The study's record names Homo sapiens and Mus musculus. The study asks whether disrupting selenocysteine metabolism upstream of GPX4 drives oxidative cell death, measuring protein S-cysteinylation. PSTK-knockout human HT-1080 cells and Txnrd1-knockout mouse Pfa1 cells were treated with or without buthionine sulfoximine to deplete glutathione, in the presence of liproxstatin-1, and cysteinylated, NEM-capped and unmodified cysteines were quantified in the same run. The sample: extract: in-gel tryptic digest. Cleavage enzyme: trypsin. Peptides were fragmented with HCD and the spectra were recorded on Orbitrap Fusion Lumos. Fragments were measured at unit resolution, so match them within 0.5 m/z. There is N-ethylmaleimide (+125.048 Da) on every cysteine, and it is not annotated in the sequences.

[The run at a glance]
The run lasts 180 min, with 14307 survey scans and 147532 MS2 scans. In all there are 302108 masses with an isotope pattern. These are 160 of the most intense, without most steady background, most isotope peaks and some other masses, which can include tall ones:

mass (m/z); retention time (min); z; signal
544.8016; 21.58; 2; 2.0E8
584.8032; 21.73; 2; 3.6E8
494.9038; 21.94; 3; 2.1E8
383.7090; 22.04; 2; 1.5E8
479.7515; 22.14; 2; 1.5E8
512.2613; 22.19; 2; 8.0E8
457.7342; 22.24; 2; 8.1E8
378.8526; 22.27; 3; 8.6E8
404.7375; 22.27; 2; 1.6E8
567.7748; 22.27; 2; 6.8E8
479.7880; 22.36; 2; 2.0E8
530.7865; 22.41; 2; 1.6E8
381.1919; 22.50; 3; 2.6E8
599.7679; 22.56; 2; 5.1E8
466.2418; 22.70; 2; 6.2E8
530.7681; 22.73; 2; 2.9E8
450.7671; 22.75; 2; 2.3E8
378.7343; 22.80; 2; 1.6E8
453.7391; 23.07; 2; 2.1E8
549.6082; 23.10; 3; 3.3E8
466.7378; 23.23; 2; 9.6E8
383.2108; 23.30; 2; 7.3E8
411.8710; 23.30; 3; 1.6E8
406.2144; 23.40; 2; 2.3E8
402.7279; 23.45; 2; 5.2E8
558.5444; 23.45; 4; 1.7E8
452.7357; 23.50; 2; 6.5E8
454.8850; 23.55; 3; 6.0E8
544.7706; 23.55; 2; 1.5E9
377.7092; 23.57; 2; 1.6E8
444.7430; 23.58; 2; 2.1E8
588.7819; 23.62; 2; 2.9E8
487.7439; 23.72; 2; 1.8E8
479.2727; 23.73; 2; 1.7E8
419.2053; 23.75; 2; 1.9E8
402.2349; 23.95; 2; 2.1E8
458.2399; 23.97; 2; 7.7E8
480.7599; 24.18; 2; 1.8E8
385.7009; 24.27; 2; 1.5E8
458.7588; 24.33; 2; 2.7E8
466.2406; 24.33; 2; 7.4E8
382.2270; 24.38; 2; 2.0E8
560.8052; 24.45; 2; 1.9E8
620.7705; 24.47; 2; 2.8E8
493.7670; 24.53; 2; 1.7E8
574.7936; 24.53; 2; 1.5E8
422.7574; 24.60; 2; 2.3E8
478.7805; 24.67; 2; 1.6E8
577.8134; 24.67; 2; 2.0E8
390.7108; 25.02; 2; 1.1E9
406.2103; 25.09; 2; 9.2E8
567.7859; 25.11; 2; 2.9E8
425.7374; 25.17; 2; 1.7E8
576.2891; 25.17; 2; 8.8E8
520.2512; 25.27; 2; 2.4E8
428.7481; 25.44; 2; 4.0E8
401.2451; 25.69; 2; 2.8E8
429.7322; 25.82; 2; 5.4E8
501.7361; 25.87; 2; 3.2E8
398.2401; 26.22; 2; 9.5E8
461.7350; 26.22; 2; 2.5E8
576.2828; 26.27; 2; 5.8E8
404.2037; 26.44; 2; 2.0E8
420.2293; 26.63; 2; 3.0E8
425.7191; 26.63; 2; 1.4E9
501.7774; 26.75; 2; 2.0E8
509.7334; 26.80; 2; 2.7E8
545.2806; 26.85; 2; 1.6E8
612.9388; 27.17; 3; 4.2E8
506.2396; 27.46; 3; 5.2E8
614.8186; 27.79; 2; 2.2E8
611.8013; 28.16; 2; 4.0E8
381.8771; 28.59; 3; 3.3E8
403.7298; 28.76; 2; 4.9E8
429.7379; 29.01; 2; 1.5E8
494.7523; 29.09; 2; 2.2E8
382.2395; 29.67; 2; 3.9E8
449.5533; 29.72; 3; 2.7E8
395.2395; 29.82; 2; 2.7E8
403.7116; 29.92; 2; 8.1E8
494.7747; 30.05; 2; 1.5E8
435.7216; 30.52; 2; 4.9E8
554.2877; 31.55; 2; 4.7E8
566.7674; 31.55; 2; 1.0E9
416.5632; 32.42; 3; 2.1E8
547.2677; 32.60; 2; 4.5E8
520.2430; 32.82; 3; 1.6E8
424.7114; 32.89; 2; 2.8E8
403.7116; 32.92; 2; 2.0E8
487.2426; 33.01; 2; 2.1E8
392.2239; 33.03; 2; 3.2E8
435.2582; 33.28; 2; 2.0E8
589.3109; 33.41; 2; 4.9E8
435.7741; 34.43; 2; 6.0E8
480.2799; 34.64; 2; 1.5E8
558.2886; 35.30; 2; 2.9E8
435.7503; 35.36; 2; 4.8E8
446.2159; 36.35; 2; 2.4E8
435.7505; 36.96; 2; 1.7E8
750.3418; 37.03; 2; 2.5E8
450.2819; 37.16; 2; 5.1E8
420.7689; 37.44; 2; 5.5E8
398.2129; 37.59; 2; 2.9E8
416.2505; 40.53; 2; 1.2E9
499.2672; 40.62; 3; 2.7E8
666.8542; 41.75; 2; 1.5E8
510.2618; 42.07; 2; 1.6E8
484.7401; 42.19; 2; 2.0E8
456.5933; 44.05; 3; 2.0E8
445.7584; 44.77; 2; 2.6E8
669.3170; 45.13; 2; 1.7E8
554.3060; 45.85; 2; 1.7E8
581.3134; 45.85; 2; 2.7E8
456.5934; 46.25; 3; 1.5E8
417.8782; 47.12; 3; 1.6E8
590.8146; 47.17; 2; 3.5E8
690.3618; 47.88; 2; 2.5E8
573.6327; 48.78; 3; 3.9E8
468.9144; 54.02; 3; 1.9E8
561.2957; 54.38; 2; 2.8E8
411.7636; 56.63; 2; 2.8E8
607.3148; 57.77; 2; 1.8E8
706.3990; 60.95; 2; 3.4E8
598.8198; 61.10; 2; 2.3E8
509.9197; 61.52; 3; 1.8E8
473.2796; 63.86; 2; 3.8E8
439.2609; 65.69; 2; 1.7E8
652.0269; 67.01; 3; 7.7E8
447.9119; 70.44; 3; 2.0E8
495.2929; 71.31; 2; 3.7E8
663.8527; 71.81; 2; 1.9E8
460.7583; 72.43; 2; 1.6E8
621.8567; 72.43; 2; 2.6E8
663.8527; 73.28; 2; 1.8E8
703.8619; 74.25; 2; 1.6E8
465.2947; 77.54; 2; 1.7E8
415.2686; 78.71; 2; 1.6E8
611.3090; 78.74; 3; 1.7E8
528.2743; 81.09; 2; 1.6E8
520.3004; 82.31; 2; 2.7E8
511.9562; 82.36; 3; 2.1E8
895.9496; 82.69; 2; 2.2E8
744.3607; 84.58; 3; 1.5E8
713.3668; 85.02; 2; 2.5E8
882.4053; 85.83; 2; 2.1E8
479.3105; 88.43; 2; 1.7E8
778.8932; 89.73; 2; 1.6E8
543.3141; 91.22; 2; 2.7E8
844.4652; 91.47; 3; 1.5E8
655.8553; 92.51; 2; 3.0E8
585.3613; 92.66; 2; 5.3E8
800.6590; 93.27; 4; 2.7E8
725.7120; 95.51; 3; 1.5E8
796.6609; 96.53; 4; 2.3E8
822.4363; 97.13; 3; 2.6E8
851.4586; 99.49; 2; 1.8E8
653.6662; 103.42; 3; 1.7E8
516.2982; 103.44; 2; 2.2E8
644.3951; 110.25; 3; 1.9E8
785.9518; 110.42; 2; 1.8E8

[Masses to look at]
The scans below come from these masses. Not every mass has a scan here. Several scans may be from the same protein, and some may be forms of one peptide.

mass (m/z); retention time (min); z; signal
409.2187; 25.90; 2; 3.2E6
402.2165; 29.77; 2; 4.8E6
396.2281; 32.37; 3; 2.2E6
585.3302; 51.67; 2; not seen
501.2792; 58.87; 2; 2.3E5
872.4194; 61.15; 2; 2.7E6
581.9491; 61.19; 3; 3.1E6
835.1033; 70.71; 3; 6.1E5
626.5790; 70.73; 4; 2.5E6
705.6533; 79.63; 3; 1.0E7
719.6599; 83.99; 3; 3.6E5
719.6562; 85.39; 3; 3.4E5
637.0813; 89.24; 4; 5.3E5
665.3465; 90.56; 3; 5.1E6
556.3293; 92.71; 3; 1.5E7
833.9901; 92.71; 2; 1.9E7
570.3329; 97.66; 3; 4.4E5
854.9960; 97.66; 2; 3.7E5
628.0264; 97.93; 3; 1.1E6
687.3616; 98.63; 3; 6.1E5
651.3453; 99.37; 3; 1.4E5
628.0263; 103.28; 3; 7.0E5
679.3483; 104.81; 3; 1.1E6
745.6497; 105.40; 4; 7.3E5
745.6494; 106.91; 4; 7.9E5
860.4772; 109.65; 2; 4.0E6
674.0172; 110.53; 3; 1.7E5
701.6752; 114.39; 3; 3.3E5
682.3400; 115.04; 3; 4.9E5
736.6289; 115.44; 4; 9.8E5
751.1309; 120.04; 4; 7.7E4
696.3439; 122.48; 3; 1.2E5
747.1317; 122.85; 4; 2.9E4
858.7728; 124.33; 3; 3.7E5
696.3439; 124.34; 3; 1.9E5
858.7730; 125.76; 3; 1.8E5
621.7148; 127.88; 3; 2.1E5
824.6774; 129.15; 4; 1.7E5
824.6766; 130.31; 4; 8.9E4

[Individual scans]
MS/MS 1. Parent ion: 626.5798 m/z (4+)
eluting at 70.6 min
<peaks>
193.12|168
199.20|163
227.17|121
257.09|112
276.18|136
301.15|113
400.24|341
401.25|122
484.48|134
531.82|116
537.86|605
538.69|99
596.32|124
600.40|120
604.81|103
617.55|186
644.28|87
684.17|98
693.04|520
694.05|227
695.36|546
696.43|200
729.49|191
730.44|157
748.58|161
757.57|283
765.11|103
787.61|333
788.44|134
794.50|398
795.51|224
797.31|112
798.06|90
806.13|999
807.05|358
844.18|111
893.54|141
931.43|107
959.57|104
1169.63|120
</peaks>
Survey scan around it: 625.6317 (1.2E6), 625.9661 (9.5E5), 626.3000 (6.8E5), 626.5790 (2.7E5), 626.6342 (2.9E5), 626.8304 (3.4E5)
Assignment: YHVPVVVVPEGSASDTHEQAILR [confident, 99%]
What each peak is:
b2: 301.15
b3: 400.24
y8^2: 484.48
y15^3: 537.86
b5: 596.32
y5: 600.40
y13^2: 693.04
b6: 695.36
b6+i: 696.43
y6: 729.49
y14-H2O^2: 748.58
y14^2: 757.57
b7: 794.50
b7+i: 795.51
y15^2: 806.13
b8: 893.54
y10: 1169.63

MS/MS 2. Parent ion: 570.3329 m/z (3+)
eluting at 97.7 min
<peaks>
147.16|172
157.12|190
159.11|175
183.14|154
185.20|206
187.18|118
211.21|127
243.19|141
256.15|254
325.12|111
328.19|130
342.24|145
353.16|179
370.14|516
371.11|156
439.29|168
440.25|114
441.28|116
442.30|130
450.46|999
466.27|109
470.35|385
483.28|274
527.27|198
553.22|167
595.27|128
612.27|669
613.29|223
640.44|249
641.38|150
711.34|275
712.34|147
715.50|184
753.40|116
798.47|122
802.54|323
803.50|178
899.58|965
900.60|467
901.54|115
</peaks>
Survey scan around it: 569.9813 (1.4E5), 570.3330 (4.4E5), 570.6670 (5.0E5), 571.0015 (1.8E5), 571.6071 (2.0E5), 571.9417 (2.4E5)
Assignment: [+42.0106]-QAQIEVVPSASALIIK [fairly confident, 85%]
What each peak is:
y1: 147.16
y3^2: 187.18
y2-NH3: 243.19
a3: 342.24
b3-NH3: 353.16
b3: 370.14
b3+i: 371.11
y9^2: 450.46
b4-NH3: 466.27
b4: 483.28
b5-NH3: 595.27
b5: 612.27
b5+i: 613.29
b6: 711.34
b6+i: 712.34
y7: 715.50
y8: 802.54
y8+i: 803.50
y9: 899.58
y9+i: 900.60

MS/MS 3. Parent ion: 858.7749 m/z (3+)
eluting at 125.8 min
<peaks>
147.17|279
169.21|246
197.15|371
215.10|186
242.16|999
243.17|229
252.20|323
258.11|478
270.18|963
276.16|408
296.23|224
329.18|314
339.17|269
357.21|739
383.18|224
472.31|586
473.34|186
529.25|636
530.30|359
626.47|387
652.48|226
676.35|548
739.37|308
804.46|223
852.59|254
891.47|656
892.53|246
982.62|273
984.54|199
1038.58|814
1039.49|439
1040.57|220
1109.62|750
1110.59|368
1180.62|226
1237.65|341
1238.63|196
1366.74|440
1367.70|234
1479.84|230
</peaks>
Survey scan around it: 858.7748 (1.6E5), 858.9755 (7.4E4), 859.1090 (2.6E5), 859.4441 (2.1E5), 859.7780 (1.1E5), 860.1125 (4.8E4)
Assignment: [+42.0106]-NLSPVVSNELLEQAFSQFGPVEK [tentative, 60%]
What each peak is:
y1: 147.17
a2: 242.16
b2-H2O: 252.20
b2: 270.18
y2: 276.16
a3: 329.18
b3-H2O: 339.17
b3: 357.21
y4: 472.31
y4+i: 473.34
y5: 529.25
b6: 652.48
y6: 676.35
b7: 739.37
y7: 804.46
y15-H2O^2: 852.59
y8: 891.47
y8+i: 892.53
b9: 982.62
y9: 1038.58
y9+i: 1039.49
y10: 1109.62
y10+i: 1110.59
y11: 1237.65
y11+i: 1238.63
y12: 1366.74
y12+i: 1367.70
y13: 1479.84

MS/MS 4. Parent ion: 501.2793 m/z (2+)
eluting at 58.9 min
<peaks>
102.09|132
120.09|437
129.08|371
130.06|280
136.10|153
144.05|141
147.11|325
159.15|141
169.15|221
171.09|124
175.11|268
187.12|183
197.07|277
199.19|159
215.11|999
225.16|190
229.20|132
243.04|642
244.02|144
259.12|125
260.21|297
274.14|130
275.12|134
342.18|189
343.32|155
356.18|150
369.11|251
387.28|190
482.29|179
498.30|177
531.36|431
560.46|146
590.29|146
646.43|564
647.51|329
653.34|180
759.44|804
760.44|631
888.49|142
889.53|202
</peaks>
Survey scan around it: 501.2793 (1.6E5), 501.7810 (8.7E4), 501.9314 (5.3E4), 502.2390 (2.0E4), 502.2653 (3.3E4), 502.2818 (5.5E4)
Assignment: [+42.0106]-AELDGTILK [leaning, 80%]
What each peak is:
y1-H2O: 129.08
y1: 147.11
a2: 215.11
b2-H2O: 225.16
b2: 243.04
y2: 260.21
b3: 356.18
y5: 531.36
y6: 646.43
y7: 759.44
y8: 888.49

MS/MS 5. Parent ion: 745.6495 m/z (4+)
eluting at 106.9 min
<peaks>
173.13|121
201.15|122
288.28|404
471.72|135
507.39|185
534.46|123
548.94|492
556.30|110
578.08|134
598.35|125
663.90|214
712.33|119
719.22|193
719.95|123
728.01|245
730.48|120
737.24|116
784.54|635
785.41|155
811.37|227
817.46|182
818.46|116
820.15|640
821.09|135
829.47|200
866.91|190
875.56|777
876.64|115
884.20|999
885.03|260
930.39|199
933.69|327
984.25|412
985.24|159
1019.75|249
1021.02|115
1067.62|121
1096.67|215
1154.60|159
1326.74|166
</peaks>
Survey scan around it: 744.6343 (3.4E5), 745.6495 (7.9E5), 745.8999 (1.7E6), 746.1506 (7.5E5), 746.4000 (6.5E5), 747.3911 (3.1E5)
Assignment: no confident match

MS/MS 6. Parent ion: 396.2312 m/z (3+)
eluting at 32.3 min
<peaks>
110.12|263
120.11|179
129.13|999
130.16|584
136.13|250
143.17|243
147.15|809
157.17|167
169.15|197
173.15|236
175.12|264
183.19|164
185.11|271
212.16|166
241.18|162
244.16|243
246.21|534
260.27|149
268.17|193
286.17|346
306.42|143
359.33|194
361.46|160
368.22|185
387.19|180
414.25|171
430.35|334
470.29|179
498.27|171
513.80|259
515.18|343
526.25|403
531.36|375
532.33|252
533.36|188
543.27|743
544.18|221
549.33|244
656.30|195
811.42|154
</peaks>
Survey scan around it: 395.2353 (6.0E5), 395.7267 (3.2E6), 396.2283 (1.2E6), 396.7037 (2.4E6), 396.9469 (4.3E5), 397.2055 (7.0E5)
Assignment: QREEITAIVK [confident, 99%]
What each peak is:
y1-H2O: 129.13
b2^2: 143.17
y1: 147.15
y2: 246.21
b2-NH3: 268.17
y3: 359.33
y7^2: 387.19
b3: 414.25
y4: 430.35
b4-NH3: 526.25
y5: 531.36
b4: 543.27
b4+i: 544.18
b5: 656.30

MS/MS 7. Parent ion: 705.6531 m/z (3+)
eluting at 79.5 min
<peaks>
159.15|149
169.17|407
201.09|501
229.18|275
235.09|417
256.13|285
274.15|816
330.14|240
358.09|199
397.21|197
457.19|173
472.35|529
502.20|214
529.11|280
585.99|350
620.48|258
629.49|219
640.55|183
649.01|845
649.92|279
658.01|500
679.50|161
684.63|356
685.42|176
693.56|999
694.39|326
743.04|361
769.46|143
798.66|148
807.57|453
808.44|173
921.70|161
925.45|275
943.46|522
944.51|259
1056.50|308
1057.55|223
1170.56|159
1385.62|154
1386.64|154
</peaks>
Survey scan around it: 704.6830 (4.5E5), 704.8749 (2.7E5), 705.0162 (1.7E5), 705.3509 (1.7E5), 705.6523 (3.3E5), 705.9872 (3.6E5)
Assignment: HPHDIIDDINSGAVECPAS [confident, 99%]
What each peak is:
y2-H2O: 159.15
b2: 235.09
y3-H2O: 256.13
y3: 274.15
b8^2: 472.35
y4: 502.20
b9^2: 529.11
b10^2: 585.99
b11-H2O^2: 620.48
b11^2: 629.49
b12-H2O^2: 649.01
b12^2: 658.01
b13^2: 693.56
b14^2: 743.04
b15-H2O^2: 798.66
b15^2: 807.57
b16^2: 921.70
b8-H2O: 925.45
b8: 943.46
b8+i: 944.51
b9: 1056.50
b9+i: 1057.55
b10: 1170.56
b13: 1385.62
b13+i: 1386.64

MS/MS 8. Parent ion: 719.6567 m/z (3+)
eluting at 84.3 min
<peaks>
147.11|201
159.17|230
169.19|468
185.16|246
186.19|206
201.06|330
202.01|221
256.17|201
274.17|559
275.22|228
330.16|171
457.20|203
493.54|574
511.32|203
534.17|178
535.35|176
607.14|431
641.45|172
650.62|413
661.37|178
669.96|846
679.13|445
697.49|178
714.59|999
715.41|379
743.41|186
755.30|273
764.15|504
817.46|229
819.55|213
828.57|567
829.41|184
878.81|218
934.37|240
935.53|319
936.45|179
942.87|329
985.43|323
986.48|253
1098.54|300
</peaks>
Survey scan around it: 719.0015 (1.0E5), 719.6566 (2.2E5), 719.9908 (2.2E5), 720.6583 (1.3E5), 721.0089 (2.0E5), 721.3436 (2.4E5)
Assignment: [+42.0106]-HPHDIIDDINSGAVECPAS [doubtful, 35%]
What each peak is:
y2-H2O: 159.17
y3-H2O or b4-H2O^2: 256.17
y3: 274.17
b8^2: 493.54
b4-H2O: 511.32
b10^2: 607.14
b11-H2O^2: 641.45
b11^2: 650.62
b12-H2O^2: 669.96
b12^2: 679.13
b13^2: 714.59
b6: 755.30
b14^2: 764.15
b15-H2O^2: 819.55
b15^2: 828.57
b16^2: 942.87
b8: 985.43
b8+i: 986.48
b9: 1098.54

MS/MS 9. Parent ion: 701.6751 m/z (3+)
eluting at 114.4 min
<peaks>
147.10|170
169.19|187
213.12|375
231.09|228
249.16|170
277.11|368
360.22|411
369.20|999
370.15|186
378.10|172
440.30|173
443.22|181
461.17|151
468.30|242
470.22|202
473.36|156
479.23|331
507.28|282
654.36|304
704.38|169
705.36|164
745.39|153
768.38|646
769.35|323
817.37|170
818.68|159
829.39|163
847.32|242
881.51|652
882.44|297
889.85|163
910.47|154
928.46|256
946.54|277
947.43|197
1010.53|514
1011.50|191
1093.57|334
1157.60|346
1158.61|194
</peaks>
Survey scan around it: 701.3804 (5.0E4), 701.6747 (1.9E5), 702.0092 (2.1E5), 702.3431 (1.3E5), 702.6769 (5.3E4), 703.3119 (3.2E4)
Assignment: [+42.0106]-TSFTPVGDVFELNFM[+15.9949]NVK [leaning, 75%]
What each peak is:
y1: 147.10
b2-H2O: 213.12
b2: 231.09
y3: 360.22
b3: 378.10
b4-H2O: 461.17
b4: 479.23
y4: 507.28
y5: 654.36
a7: 704.38
y6: 768.38
y6+i: 769.35
b8-H2O: 829.39
b8: 847.32
y7: 881.51
y7+i: 882.44
b9: 946.54
b9+i: 947.43
y8: 1010.53
y8+i: 1011.50
b10: 1093.57
y9: 1157.60
y9+i: 1158.61

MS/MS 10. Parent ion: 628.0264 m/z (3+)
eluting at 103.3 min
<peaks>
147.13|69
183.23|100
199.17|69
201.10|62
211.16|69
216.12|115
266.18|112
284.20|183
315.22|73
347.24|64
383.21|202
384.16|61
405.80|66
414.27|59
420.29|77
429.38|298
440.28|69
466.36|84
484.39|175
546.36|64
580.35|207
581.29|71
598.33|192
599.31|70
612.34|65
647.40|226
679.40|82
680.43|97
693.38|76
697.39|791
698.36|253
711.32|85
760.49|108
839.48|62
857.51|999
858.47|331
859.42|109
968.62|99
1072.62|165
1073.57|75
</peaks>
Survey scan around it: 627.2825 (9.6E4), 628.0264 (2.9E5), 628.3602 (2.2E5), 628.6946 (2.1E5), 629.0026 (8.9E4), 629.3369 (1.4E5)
Assignment: [+42.0106]-LQVTNVLSQPLTQATVK [fairly confident, 85%]
What each peak is:
y1: 147.13
b2-H2O: 266.18
b2: 284.20
y3: 347.24
b3: 383.21
b3+i: 384.16
b7^2: 405.80
y8-H2O^2: 420.29
y8^2: 429.38
b8-H2O^2: 440.28
b4-H2O: 466.36
b4: 484.39
y5: 546.36
b5-H2O: 580.35
b5: 598.33
b5+i: 599.31
y6: 647.40
b6-H2O: 679.40
b6-NH3: 680.43
b6: 697.39
b6+i: 698.36
y7: 760.49
y8-H2O: 839.48
y8: 857.51
y8+i: 858.47
y10: 1072.62
y10+i: 1073.57

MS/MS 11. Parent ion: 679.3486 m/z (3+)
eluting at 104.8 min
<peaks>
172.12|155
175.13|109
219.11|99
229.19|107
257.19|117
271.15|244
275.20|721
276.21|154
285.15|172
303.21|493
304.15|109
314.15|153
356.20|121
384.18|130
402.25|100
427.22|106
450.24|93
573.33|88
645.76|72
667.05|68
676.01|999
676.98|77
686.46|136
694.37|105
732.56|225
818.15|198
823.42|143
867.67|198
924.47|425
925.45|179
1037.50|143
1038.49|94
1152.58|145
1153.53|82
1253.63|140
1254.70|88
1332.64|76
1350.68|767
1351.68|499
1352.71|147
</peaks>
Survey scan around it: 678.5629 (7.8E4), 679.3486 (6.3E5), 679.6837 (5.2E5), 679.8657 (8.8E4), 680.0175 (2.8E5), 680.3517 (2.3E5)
Assignment: [+42.0106]-LFVGNLPTDITEEDFKR [leaning, 75%]
What each peak is:
y1: 175.13
a2: 275.20
b2-H2O or y2-H2O: 285.15
y2 or b2: 303.21
b3: 402.25
y3: 450.24
b5: 573.33
y11-H2O^2: 667.05
y11^2: 676.01
b6: 686.46
y5: 694.37
y12^2: 732.56
y14^2: 818.15
y6: 823.42
y15^2 or b15^2: 867.67
y7: 924.47
y7+i: 925.45
y8: 1037.50
y8+i: 1038.49
y9: 1152.58
y9+i: 1153.53
y10: 1253.63
y10+i: 1254.70
y11-H2O: 1332.64
y11: 1350.68
y11+i: 1351.68

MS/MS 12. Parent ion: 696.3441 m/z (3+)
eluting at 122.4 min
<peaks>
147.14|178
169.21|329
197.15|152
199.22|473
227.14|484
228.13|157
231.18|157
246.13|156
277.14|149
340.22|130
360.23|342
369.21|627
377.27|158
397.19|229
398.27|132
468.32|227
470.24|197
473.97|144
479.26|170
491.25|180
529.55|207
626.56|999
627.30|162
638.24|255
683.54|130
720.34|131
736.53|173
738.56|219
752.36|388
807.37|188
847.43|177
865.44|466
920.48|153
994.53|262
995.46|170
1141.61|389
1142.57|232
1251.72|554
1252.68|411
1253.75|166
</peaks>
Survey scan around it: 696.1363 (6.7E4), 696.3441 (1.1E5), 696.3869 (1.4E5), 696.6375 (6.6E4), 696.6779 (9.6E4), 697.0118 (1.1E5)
Assignment: [+42.0106]-TSFTPVGDVFELNFMNVK [leaning, 80%]
What each peak is:
y1: 147.14
b2: 231.18
y2 or y4^2: 246.13
y3: 360.23
b9^2: 473.97
b4: 479.26
y4: 491.25
y5: 638.24
y6: 752.36
b8: 847.43
y7: 865.44
y8: 994.53
y8+i: 995.46
y9: 1141.61
y9+i: 1142.57

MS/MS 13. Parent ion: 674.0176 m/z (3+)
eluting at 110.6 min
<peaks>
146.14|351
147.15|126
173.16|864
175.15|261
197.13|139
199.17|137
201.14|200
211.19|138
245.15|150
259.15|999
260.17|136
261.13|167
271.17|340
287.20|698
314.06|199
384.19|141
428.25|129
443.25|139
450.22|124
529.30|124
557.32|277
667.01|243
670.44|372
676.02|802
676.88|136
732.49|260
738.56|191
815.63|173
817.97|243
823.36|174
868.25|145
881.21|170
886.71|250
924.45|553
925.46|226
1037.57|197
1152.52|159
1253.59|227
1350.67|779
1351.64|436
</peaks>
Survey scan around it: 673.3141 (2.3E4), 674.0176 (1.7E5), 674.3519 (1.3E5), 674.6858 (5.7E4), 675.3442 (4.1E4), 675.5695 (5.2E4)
Assignment: [+26.0157]-LFVGNLPTDITEEDFKR [fairly confident, 85%]
What each peak is:
y1: 175.15
a2: 259.15
b2: 287.20
b4: 443.25
y3: 450.22
a5: 529.30
b5: 557.32
y11-H2O^2: 667.01
b6: 670.44
y11^2: 676.02
y12^2: 732.49
y14^2: 817.97
y6: 823.36
y7: 924.45
y7+i: 925.46
y8: 1037.57
y9: 1152.52
y10: 1253.59
y11: 1350.67
y11+i: 1351.64

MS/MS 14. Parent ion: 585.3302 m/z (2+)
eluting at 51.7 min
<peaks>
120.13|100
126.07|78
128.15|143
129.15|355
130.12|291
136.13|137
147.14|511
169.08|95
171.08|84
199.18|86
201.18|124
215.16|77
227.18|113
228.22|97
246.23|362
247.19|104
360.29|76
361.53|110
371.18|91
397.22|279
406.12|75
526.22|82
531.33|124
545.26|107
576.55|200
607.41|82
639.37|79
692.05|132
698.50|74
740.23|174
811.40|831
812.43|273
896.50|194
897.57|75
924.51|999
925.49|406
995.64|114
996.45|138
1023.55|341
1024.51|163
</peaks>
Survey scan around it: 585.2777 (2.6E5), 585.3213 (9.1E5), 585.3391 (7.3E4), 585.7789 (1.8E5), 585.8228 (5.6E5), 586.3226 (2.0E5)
Relative to scan 6, the neutral mass is about 17.03 Da lighter. Recurring here: that scan's y1, y2 and y5. Shifted by that mass: scan 6's b3 to 397.22, b4 to 526.22, b5 to 639.37.
Assignment: [-17.0265]-QREEITAIVK [confident, 99%]
What each peak is:
y1-H2O: 129.15
y1: 147.14
y2: 246.23
b3: 397.22
b7^2: 406.12
b4: 526.22
y5: 531.33
precursor-H2O^2: 576.55
b5: 639.37
b6: 740.23
b7: 811.40
b7+i: 812.43
a8: 896.50
b8: 924.51
b8+i: 925.49
b9: 1023.55
b9+i: 1024.51

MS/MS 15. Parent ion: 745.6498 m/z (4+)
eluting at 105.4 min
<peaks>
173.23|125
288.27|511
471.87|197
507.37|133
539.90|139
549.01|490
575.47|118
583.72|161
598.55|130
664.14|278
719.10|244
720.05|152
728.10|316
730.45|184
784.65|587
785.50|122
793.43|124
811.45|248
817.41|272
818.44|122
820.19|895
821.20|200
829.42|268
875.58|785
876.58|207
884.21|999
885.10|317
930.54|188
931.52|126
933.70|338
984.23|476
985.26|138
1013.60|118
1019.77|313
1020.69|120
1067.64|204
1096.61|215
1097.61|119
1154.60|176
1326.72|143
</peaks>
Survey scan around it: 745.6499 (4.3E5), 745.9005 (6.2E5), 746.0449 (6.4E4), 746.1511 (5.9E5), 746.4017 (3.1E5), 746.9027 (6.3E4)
Assignment: [+42.0106]-LSKEETVLATVQALQTASHLSQQADLR [leaning, 75%] / LSK[+42.0106]EETVLATVQALQTASHLSQQADLR [doubtful, 15%]
What each peak is under the best match:
y2: 288.27
b8^2: 471.87
b9^2: 507.37
y12^2: 664.14
y13-H2O^2: 719.10
y13^2: 728.10
y6 or b6: 730.45
y14^2: 784.65
b22^3: 793.43
y7: 817.41
y7+i: 818.44
y15^2: 820.19
b7: 829.42
y16^2: 884.21
y8: 930.54
y8+i: 931.52
y17^2: 933.70
y18^2: 984.23
b9: 1013.60
y19^2: 1019.77
y9: 1067.64
b10-H2O: 1096.61
y10: 1154.60
y12: 1326.72

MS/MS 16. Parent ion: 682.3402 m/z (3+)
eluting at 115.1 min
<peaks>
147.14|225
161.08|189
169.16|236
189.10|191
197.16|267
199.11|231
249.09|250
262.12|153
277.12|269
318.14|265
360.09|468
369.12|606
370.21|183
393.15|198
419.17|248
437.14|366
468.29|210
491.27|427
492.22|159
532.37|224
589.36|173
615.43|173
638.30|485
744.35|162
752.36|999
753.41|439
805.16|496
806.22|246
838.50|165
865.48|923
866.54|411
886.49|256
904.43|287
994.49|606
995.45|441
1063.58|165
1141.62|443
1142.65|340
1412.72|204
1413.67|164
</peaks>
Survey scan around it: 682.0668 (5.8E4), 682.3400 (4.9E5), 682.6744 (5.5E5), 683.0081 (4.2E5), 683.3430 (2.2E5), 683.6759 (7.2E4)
Assignment: TSFTPVGDVFELNFMNVK [confident, 99%]
What each peak is:
y1: 147.14
a2: 161.08
b2: 189.10
b3-H2O: 318.14
y3: 360.09
b4-H2O: 419.17
b4: 437.14
y4: 491.27
y4+i: 492.22
y5: 638.30
y6: 752.36
y6+i: 753.41
y14^2: 805.16
y7: 865.48
y7+i: 866.54
b9-H2O: 886.49
b9: 904.43
y8: 994.49
y8+i: 995.45
y9: 1141.62
y9+i: 1142.65
y12: 1412.72
y12+i: 1413.67

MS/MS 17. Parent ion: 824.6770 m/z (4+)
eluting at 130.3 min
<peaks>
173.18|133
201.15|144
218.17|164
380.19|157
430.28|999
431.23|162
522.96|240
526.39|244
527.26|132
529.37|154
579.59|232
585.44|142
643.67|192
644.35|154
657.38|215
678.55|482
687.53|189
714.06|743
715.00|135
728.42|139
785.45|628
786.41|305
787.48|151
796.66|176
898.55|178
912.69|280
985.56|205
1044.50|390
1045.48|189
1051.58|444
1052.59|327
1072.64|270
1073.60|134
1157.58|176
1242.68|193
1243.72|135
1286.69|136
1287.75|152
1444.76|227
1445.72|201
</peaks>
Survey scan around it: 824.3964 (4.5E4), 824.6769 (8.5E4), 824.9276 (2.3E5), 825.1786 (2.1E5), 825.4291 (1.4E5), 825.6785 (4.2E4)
Assignment: [+42.0106]-ASLDRPFTNLESAFYSIVGLSSLGAQVPDAK [leaning, 70%]
What each peak is:
a2: 173.18
b2: 201.15
y2: 218.17
y4: 430.28
y4+i: 431.23
b9^2: 522.96
y5: 529.37
b10^2: 579.59
b5: 585.44
y6: 657.38
b12-H2O^2: 678.55
b12^2: 687.53
b13-H2O^2: 714.06
y7: 728.42
y8: 785.45
y8+i: 786.41
b14^2: 796.66
y9: 898.55
b16-H2O^2: 912.69
y10: 985.56
b9: 1044.50
b9+i: 1045.48
y11: 1072.64
y11+i: 1073.60
b10: 1157.58
y13: 1242.68
y13+i: 1243.72
b11: 1286.69
b13: 1444.76
b13+i: 1445.72

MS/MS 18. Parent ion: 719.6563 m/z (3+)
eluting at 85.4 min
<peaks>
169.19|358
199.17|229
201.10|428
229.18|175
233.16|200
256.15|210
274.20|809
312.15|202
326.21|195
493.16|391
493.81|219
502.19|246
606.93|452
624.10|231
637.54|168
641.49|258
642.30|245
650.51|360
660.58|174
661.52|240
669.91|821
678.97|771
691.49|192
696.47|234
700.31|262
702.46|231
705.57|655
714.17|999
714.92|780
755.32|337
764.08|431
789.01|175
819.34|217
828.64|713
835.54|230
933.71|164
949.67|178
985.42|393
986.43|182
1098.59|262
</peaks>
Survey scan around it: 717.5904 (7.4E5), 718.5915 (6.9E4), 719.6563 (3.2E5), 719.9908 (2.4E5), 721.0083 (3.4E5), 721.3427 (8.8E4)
Against scan 7, the neutral mass is about 42.01 Da heavier. The peaks in common include scan 7's y3 and y4. Shifted by that mass, divided by the ion's charge: that scan's b8 to 985.42, b8^2 to 493.16, b9 to 1098.59, b10^2 to 606.93, b11^2 to 650.51.
Assignment: [+42.0106]-HPHDIIDDINSGAVECPAS [tentative, 50%]
What each peak is:
y3-H2O: 256.15
y3: 274.20
b8^2: 493.16
y4: 502.19
b10^2: 606.93
b11-H2O^2: 641.49
b11^2: 650.51
b12-H2O^2: 669.91
b12^2: 678.97
b13-H2O^2: 705.57
b6: 755.32
b14^2: 764.08
b15-H2O^2: 819.34
b15^2: 828.64
b8: 985.42
b8+i: 986.43
b9: 1098.59

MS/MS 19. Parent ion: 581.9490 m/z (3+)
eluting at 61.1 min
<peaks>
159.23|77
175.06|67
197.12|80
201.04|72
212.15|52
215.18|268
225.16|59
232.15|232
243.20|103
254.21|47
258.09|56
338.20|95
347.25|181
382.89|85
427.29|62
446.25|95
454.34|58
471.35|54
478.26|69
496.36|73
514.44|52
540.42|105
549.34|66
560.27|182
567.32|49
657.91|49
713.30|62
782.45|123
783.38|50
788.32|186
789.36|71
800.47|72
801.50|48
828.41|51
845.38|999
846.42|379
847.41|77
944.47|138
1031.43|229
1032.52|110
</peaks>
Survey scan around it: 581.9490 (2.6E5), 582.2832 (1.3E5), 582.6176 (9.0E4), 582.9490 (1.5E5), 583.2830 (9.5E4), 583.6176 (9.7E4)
Assignment: EILGTAQSVGCNVDGR [confident, 99%]
What each peak is:
y1: 175.06
a2: 215.18
b2-H2O: 225.16
y2: 232.15
b2: 243.20
b3-H2O: 338.20
y3: 347.25
y4: 446.25
b5-H2O: 496.36
b5: 514.44
y5: 560.27
b6-H2O: 567.32
b7: 713.30
b8-H2O: 782.45
y6: 788.32
y6+i: 789.36
b8: 800.47
y7-NH3: 828.41
y7: 845.38
y7+i: 846.42
y8: 944.47
y9: 1031.43
y9+i: 1032.52

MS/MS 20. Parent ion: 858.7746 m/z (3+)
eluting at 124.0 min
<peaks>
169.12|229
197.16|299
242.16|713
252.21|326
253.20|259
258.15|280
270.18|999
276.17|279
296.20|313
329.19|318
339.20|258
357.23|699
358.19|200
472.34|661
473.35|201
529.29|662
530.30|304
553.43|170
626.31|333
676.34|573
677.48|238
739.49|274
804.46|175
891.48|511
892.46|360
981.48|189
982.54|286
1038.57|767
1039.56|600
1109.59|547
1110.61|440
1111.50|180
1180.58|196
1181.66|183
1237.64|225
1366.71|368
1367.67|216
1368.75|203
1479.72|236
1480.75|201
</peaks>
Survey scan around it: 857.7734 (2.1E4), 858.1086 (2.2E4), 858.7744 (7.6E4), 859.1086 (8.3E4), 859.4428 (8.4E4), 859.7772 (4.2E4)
Assignment: [+42.0106]-NLSPVVSNELLEQAFSQFGPVEK [leaning, 70%]
What each peak is:
a2: 242.16
b2-H2O: 252.21
y2-H2O: 258.15
b2: 270.18
y2: 276.17
a3: 329.19
b3-H2O: 339.20
b3: 357.23
y4: 472.34
y4+i: 473.35
y5: 529.29
y5+i: 530.30
b5: 553.43
y6: 676.34
y6+i: 677.48
b7: 739.49
y7: 804.46
y8: 891.48
y8+i: 892.46
b9: 982.54
y9: 1038.57
y9+i: 1039.56
y10: 1109.59
y10+i: 1110.61
y11: 1237.64
y12: 1366.71
y12+i: 1367.67
y13: 1479.72
y13+i: 1480.75

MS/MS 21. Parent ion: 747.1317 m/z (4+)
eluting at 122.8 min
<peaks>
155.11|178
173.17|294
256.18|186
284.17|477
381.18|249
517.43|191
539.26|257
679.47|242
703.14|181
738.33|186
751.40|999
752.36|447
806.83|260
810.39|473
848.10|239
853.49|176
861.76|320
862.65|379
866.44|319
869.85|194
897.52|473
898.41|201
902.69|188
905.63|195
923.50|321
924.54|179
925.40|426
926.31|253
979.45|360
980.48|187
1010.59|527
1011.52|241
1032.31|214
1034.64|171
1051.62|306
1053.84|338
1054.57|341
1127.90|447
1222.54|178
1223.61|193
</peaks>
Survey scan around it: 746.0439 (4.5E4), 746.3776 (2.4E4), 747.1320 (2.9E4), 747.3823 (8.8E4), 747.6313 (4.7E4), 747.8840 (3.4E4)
Assignment: [+42.0106]-LMDHVGTEPSIKEDQVIQLMNAIFSK [doubtful, 30%]
What each peak is:
y3: 381.18
b4: 539.26
y6: 679.47
y7: 810.39
b15^2: 861.76
b16-H2O^2: 902.69
y8: 923.50
y8+i: 924.54
b8: 925.40
b8+i: 926.31
b18^2: 1032.31
y9: 1051.62
b11: 1222.54

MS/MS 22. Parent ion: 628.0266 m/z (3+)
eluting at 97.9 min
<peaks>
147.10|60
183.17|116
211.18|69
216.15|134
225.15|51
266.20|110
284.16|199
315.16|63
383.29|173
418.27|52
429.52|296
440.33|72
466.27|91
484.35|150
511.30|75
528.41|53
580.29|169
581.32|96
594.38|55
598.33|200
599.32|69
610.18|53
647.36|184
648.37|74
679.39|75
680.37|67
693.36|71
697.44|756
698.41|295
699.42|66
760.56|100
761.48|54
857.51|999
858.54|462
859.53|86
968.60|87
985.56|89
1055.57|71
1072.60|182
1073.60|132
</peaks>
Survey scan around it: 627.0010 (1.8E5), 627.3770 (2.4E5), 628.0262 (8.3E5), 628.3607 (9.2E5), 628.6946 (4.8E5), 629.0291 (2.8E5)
Same precursor as scan 10, but 5 min earlier. Recurring here: scan 10's b5, b6, y1, y6, y7, y8, y8^2 and y10.
Assignment: [+42.0106]-LQVTNVLSQPLTQATVK [fairly confident, 85%]
What each peak is:
y1: 147.10
b2-H2O: 266.20
b2: 284.16
b3: 383.29
y4: 418.27
y8^2: 429.52
b8-H2O^2: 440.33
b4-H2O: 466.27
b4: 484.35
b5-H2O: 580.29
b5: 598.33
b5+i: 599.32
y6: 647.36
y6+i: 648.37
b6-H2O: 679.39
b6: 697.44
b6+i: 698.41
y7: 760.56
y7+i: 761.48
y8: 857.51
y8+i: 858.54
y9-NH3: 968.60
y9: 985.56
y10-NH3: 1055.57
y10: 1072.60
y10+i: 1073.60

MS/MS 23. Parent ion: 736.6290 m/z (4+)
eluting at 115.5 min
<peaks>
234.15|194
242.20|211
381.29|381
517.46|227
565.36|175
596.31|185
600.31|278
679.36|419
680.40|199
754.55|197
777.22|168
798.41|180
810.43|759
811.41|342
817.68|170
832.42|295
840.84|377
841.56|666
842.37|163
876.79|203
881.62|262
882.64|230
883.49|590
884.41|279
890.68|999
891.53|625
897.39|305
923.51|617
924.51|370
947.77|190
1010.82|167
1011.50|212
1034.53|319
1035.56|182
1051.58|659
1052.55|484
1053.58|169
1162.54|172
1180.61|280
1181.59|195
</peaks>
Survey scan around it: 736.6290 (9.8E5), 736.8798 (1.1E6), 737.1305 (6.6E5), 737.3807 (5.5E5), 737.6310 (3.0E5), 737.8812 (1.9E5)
Assignment: LMDHVGTEPSIKEDQVIQLMNAIFSK [confident, 99%]
What each peak is:
y2: 234.15
y3: 381.29
y5: 565.36
b5: 596.31
y6: 679.36
y6+i: 680.40
b14^2: 777.22
y7: 810.43
y7+i: 811.41
b22^3: 817.68
b15^2: 840.84
b16-H2O^2: 881.62
b8: 883.49
b8+i: 884.41
b16^2: 890.68
y8: 923.51
y8+i: 924.51
b18^2: 1011.50
y9-NH3: 1034.53
y9-NH3+i: 1035.56
y9: 1051.58
y9+i: 1052.55
b11-H2O: 1162.54
b11: 1180.61
b11+i: 1181.59

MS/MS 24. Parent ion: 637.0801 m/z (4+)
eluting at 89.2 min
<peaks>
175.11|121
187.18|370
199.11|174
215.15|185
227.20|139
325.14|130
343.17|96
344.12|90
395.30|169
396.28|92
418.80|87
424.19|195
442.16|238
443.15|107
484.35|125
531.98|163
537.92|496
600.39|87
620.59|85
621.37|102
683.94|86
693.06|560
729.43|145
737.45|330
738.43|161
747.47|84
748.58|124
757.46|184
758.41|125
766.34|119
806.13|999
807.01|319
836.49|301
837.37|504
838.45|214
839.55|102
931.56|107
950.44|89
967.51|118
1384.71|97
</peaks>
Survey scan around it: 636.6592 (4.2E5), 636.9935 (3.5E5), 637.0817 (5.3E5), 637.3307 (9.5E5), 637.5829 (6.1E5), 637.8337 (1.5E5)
Relative to scan 1, this peptide measures about 42.00 Da heavier. The peaks in common include scan 1's y5, y6, y8^2, y13^2, y14^2, y15^2 and y15^3. Moved by the same mass: that scan's b2 to 343.17, b3 to 442.16, b6 to 737.45, b7 to 836.49.
Assignment: [+42.0106]-YHVPVVVVPEGSASDTHEQAILR [fairly confident, 85%]
What each peak is:
y1: 175.11
b2-H2O: 325.14
b2: 343.17
b7^2: 418.80
b3-H2O: 424.19
b3: 442.16
y8^2: 484.35
y15^3: 537.92
y5: 600.39
y13-H2O^2: 683.94
y13^2: 693.06
y6: 729.43
b6: 737.45
b6+i: 738.43
y14-H2O^2: 748.58
y14^2: 757.46
y15^2: 806.13
b7: 836.49
y8-NH3: 950.44
y8: 967.51
y13: 1384.71

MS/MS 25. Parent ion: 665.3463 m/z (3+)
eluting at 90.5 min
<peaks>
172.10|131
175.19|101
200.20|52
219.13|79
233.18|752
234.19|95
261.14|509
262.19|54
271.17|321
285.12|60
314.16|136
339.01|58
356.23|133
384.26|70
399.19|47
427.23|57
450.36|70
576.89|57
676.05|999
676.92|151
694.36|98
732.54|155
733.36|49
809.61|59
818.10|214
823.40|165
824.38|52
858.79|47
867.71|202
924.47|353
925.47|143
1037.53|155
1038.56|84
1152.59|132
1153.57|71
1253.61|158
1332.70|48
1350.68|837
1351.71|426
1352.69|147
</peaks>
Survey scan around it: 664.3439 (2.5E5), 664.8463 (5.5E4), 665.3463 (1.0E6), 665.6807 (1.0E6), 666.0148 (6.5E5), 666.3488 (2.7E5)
Against scan 13, the neutral mass is about 26.01 Da lighter. Shared peaks include scan 13's y7, y8, y9, y10, y11, y11^2, y12^2 and y14^2. Shifted by that mass: scan 13's b2 to 261.14.
Assignment: LFVGNLPTDITEEDFKR [confident, 99%]
What each peak is:
y1: 175.19
a2: 233.18
b2: 261.14
y2-H2O: 285.12
b4-H2O: 399.19
y3: 450.36
y9^2: 576.89
y11^2: 676.05
y5: 694.36
y12^2: 732.54
y14^2: 818.10
y6: 823.40
y6+i: 824.38
y15^2: 867.71
y7: 924.47
y7+i: 925.47
y8: 1037.53
y8+i: 1038.56
y9: 1152.59
y9+i: 1153.57
y10: 1253.61
y11-H2O: 1332.70
y11: 1350.68
y11+i: 1351.71

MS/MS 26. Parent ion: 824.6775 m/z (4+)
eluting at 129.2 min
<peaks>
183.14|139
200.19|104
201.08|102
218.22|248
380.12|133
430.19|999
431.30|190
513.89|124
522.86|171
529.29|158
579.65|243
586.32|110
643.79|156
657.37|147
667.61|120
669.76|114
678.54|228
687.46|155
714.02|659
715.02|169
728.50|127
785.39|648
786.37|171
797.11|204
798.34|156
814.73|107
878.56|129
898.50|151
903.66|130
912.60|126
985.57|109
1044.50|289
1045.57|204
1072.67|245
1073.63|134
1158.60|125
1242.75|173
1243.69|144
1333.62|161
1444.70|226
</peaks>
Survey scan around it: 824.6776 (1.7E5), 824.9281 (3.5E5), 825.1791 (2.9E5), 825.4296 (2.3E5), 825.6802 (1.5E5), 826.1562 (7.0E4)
Assignment: [+42.0106]-ASLDRPFTNLESAFYSIVGLSSLGAQVPDAK [leaning, 75%]
What each peak is:
b2-H2O: 183.14
y2-H2O: 200.19
y2: 218.22
y4: 430.19
y4+i: 431.30
b9^2: 522.86
y5: 529.29
b11^2: 643.79
y6: 657.37
b12^2: 687.46
b13-H2O^2: 714.02
y8: 785.39
y8+i: 786.37
y9: 898.50
y10: 985.57
b9: 1044.50
b9+i: 1045.57
y11: 1072.67
y11+i: 1073.63
y13: 1242.75
y13+i: 1243.69
b13: 1444.70

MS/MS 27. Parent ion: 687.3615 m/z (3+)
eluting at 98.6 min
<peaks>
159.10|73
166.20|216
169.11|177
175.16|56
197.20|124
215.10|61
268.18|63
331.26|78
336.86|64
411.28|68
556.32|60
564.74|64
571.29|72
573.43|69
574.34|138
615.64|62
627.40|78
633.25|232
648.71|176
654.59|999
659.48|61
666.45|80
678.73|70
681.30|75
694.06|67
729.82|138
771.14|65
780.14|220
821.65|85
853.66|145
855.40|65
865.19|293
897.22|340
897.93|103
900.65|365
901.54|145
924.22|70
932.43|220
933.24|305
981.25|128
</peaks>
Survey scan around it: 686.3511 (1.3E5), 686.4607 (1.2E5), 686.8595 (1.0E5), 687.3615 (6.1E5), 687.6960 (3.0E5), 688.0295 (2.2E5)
Assignment: VPASM[+15.9949]TAEELTLEILDRR [confident, 99%]
What each peak is:
y2^2: 166.20
a2: 169.11
y1: 175.16
b2: 197.20
b3: 268.18
y2: 331.26
y5^2: 336.86
y17-H2O^3 or y17-NH3^3: 648.71
y17^3: 654.59
y11^2: 694.06
y12^2: 729.82
y13-H2O^2: 771.14
y13^2: 780.14
y14^2: 853.66
y15^2: 897.22
b9 or y16^2: 932.43
y17^2: 981.25

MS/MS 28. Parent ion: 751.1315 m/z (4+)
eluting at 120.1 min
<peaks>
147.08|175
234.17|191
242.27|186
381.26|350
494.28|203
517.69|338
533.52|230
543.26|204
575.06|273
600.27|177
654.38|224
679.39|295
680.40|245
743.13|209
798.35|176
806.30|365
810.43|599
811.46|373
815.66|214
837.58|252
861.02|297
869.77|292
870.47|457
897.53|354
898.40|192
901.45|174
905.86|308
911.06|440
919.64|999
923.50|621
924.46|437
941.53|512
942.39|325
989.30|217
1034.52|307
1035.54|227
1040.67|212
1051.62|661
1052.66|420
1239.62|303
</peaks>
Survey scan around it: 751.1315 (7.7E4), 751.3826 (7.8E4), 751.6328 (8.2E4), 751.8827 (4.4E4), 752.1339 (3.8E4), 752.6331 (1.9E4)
Assignment: [+42.0106]-LM[+15.9949]DHVGTEPSIKEDQVIQLMNAIFSK [tentative, 45%]
What each peak is:
y1: 147.08
y2: 234.17
y3: 381.26
y4: 494.28
b5: 654.38
y6: 679.39
b14^2: 806.30
y7: 810.43
y7+i: 811.46
b15-H2O^2: 861.02
b15^2: 869.77
b16^2: 919.64
y8: 923.50
y8+i: 924.46
b8: 941.53
b8+i: 942.39
y9-NH3: 1034.52
y9-NH3+i: 1035.54
y9: 1051.62
y9+i: 1052.66

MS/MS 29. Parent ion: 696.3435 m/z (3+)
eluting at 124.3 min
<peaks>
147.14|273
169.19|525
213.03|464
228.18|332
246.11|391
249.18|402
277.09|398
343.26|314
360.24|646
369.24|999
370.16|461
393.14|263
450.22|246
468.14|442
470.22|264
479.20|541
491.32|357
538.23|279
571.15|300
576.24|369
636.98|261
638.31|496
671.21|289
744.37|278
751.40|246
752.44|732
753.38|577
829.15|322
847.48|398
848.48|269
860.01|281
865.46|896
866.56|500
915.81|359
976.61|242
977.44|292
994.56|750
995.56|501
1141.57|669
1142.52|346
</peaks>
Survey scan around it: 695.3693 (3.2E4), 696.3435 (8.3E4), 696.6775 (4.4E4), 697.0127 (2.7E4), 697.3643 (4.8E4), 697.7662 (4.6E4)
Relative to scan 16, the neutral mass is about 42.01 Da heavier. Shared peaks include scan 16's y1, y3, y4, y5, y6, y7, y8 and y9. Moved by the same mass: that scan's b4 to 479.20.
Assignment: [+42.0106]-TSFTPVGDVFELNFMNVK [leaning, 80%]
What each peak is:
y1: 147.14
y2-H2O: 228.18
y2: 246.11
y3: 360.24
b4: 479.20
y4: 491.32
b10-H2O^2: 538.23
y9^2: 571.15
b5: 576.24
y5: 638.31
y6: 752.44
b8 or y7-H2O: 847.48
y7: 865.46
y7+i: 866.56
y8-NH3: 977.44
y8: 994.56
y8+i: 995.56
y9: 1141.57
y9+i: 1142.52

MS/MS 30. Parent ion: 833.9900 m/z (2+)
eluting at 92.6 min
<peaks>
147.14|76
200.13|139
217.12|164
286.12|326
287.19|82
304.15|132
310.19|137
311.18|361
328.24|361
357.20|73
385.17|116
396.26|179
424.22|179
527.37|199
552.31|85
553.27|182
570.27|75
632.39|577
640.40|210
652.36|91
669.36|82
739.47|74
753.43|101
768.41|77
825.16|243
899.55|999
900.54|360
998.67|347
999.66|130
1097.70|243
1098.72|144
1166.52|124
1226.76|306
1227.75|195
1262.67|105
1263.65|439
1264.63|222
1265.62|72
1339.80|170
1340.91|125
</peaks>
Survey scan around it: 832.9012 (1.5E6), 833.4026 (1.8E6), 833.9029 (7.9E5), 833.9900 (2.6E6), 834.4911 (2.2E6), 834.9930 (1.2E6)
Relative to scan 2, the neutral mass is about 42.01 Da lighter. Shared peaks include that scan's y1 and y9. Shifted by that mass: that scan's b3 to 328.24, b5 to 570.27, b6 to 669.36.
Assignment: QAQIEVVPSASALIIK [fairly confident, 90%]
What each peak is:
y1: 147.14
b2: 200.13
b3-H2O: 310.19
b3-NH3: 311.18
b3: 328.24
b4-NH3: 424.22
b5-H2O: 552.31
b5-NH3: 553.27
b5: 570.27
b6-NH3: 652.36
b6: 669.36
b7: 768.41
precursor-H2O^2: 825.16
y9: 899.55
y9+i: 900.54
y10: 998.67
y10+i: 999.66
y11: 1097.70
y11+i: 1098.72
y12: 1226.76
y12+i: 1227.75
y13: 1339.80
y13+i: 1340.91

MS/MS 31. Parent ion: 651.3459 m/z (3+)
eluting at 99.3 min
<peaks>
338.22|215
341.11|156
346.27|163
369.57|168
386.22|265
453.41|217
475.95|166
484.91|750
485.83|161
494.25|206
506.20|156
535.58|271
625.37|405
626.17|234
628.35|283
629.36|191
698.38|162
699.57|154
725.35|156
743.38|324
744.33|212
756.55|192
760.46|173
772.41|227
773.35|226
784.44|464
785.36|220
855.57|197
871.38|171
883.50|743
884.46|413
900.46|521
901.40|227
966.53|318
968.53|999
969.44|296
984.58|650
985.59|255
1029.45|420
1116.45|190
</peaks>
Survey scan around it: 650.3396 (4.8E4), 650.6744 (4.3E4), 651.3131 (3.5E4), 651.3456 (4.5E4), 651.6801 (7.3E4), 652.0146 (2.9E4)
Assignment: [+42.0106]-FLREPVVTPQDLEGPGR [doubtful, 35%]
What each peak is:
y4: 386.22
y9-H2O^2: 475.95
y9^2: 484.91
y10^2: 535.58
y12-H2O^2: 625.37
y6: 628.35
y7-H2O: 725.35
y7: 743.38
b6: 784.44
b6+i: 785.36
a7: 855.57
y8: 871.38
b7: 883.50
b7+i: 884.46
b8-H2O: 966.53
y9: 968.53
y9+i: 969.44
b8: 984.58
b8+i: 985.59

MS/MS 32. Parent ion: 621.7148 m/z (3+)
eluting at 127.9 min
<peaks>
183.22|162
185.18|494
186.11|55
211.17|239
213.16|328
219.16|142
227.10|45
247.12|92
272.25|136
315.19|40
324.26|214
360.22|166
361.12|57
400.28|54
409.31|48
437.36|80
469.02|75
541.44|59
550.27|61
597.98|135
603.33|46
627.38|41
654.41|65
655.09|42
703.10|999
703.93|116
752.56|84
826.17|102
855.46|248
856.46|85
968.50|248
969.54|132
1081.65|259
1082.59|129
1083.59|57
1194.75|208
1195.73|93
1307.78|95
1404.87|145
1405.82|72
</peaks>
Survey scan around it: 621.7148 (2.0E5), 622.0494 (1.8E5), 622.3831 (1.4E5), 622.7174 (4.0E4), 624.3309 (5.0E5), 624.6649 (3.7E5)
Assignment: LVFVPLLLLCNIKPR [confident, 99%]
What each peak is:
a2: 185.18
b2: 213.16
y2: 272.25
b3: 360.22
b3+i: 361.12
y3: 400.28
y11^3: 469.02
y8^2: 541.44
y9^2: 597.98
y5: 627.38
y10^2: 654.41
y11^2: 703.10
y12^2: 752.56
y13^2: 826.17
y6: 855.46
y6+i: 856.46
y7: 968.50
y7+i: 969.54
y8: 1081.65
y8+i: 1082.59
y9: 1194.75
y9+i: 1195.73
y10: 1307.78
y11: 1404.87
y11+i: 1405.82

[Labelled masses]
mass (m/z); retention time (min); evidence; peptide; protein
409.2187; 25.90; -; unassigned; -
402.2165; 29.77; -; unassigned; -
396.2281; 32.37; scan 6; QREEITAIVK; ARAP1
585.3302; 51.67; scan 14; [-17.0265]-QREEITAIVK; ARAP1
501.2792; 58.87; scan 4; [+42.0106]-AELDGTILK (uncertain); PSPC1, if the peptide is right
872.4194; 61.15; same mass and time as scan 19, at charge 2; EILGTAQSVGCNVDGR; RPL12
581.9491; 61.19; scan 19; EILGTAQSVGCNVDGR; RPL12
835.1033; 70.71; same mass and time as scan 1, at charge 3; YHVPVVVVPEGSASDTHEQAILR; RPN2
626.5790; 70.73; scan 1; YHVPVVVVPEGSASDTHEQAILR; RPN2
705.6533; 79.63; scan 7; HPHDIIDDINSGAVECPAS; RPL12
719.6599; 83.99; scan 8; [+42.0106]-HPHDIIDDINSGAVECPAS (only a guess); RPL12, if the peptide is right
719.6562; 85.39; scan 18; [+42.0106]-HPHDIIDDINSGAVECPAS (uncertain); RPL12, if the peptide is right
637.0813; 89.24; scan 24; [+42.0106]-YHVPVVVVPEGSASDTHEQAILR; RPN2
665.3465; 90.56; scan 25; LFVGNLPTDITEEDFKR; PSPC1
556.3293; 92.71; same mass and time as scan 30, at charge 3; QAQIEVVPSASALIIK; RPL12
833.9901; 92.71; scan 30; QAQIEVVPSASALIIK; RPL12
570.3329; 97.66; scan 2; [+42.0106]-QAQIEVVPSASALIIK; RPL12
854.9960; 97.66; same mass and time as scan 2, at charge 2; [+42.0106]-QAQIEVVPSASALIIK; RPL12
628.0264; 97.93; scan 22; [+42.0106]-LQVTNVLSQPLTQATVK; RPN2
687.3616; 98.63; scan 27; VPASM[+15.9949]TAEELTLEILDRR; ARAP1
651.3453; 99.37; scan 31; [+42.0106]-FLREPVVTPQDLEGPGR (only a guess); MAP1S, if the peptide is right
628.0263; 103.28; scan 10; [+42.0106]-LQVTNVLSQPLTQATVK; RPN2
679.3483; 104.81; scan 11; [+42.0106]-LFVGNLPTDITEEDFKR (uncertain); PSPC1, if the peptide is right
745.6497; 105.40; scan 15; [+42.0106]-LSKEETVLATVQALQTASHLSQQADLR (site uncertain); RPN2
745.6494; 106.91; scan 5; unassigned; -
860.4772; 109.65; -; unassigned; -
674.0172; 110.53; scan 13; [+26.0157]-LFVGNLPTDITEEDFKR; PSPC1
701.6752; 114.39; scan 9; [+42.0106]-TSFTPVGDVFELNFM[+15.9949]NVK (uncertain); RPN2, if the peptide is right
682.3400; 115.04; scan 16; TSFTPVGDVFELNFMNVK; RPN2
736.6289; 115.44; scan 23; LMDHVGTEPSIKEDQVIQLMNAIFSK; RPN2
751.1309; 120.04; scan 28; [+42.0106]-LM[+15.9949]DHVGTEPSIKEDQVIQLMNAIFSK (only a guess); RPN2, if the peptide is right
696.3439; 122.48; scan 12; [+42.0106]-TSFTPVGDVFELNFMNVK (uncertain); RPN2, if the peptide is right
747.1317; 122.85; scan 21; [+42.0106]-LMDHVGTEPSIKEDQVIQLMNAIFSK (only a guess); RPN2, if the peptide is right
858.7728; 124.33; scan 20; [+42.0106]-NLSPVVSNELLEQAFSQFGPVEK (uncertain); PSPC1, if the peptide is right
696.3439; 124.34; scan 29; [+42.0106]-TSFTPVGDVFELNFMNVK (uncertain); RPN2, if the peptide is right
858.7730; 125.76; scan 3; [+42.0106]-NLSPVVSNELLEQAFSQFGPVEK (uncertain); PSPC1, if the peptide is right
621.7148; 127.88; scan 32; LVFVPLLLLCNIKPR; SLC29A1
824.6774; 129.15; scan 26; [+42.0106]-ASLDRPFTNLESAFYSIVGLSSLGAQVPDAK (uncertain); RPN2, if the peptide is right
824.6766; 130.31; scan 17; [+42.0106]-ASLDRPFTNLESAFYSIVGLSSLGAQVPDAK (uncertain); RPN2, if the peptide is right

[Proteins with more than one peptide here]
- Scans 1, 10, 15, 16, 22, 23 and 24: 5 peptides of Dolichyl-diphosphooligosaccharide--protein glycosyltransferase subunit 2 (RPN2, P04844, Homo sapiens). These scans cover residues 152-178, 218-243, 267-306 and 323-340 of its 631 residues. Scans 9, 12, 17, 21, 26, 28 and 29 may belong here too.
- Scans 2, 7, 19 and 30: 3 peptides of Large ribosomal subunit protein uL11 (RPL12, P30050, Homo sapiens). These scans cover residues 68-83 and 131-165 of its 165 residues. Scans 8 and 18 may belong here too.
- Scans 6, 14 and 27: 2 peptides of Arf-GAP with Rho-GAP domain, ANK repeat and PH domain-containing protein 1 (ARAP1, Q96P48, Homo sapiens). These scans cover residues 1149-1158 and 1193-1210 of its 1450 residues.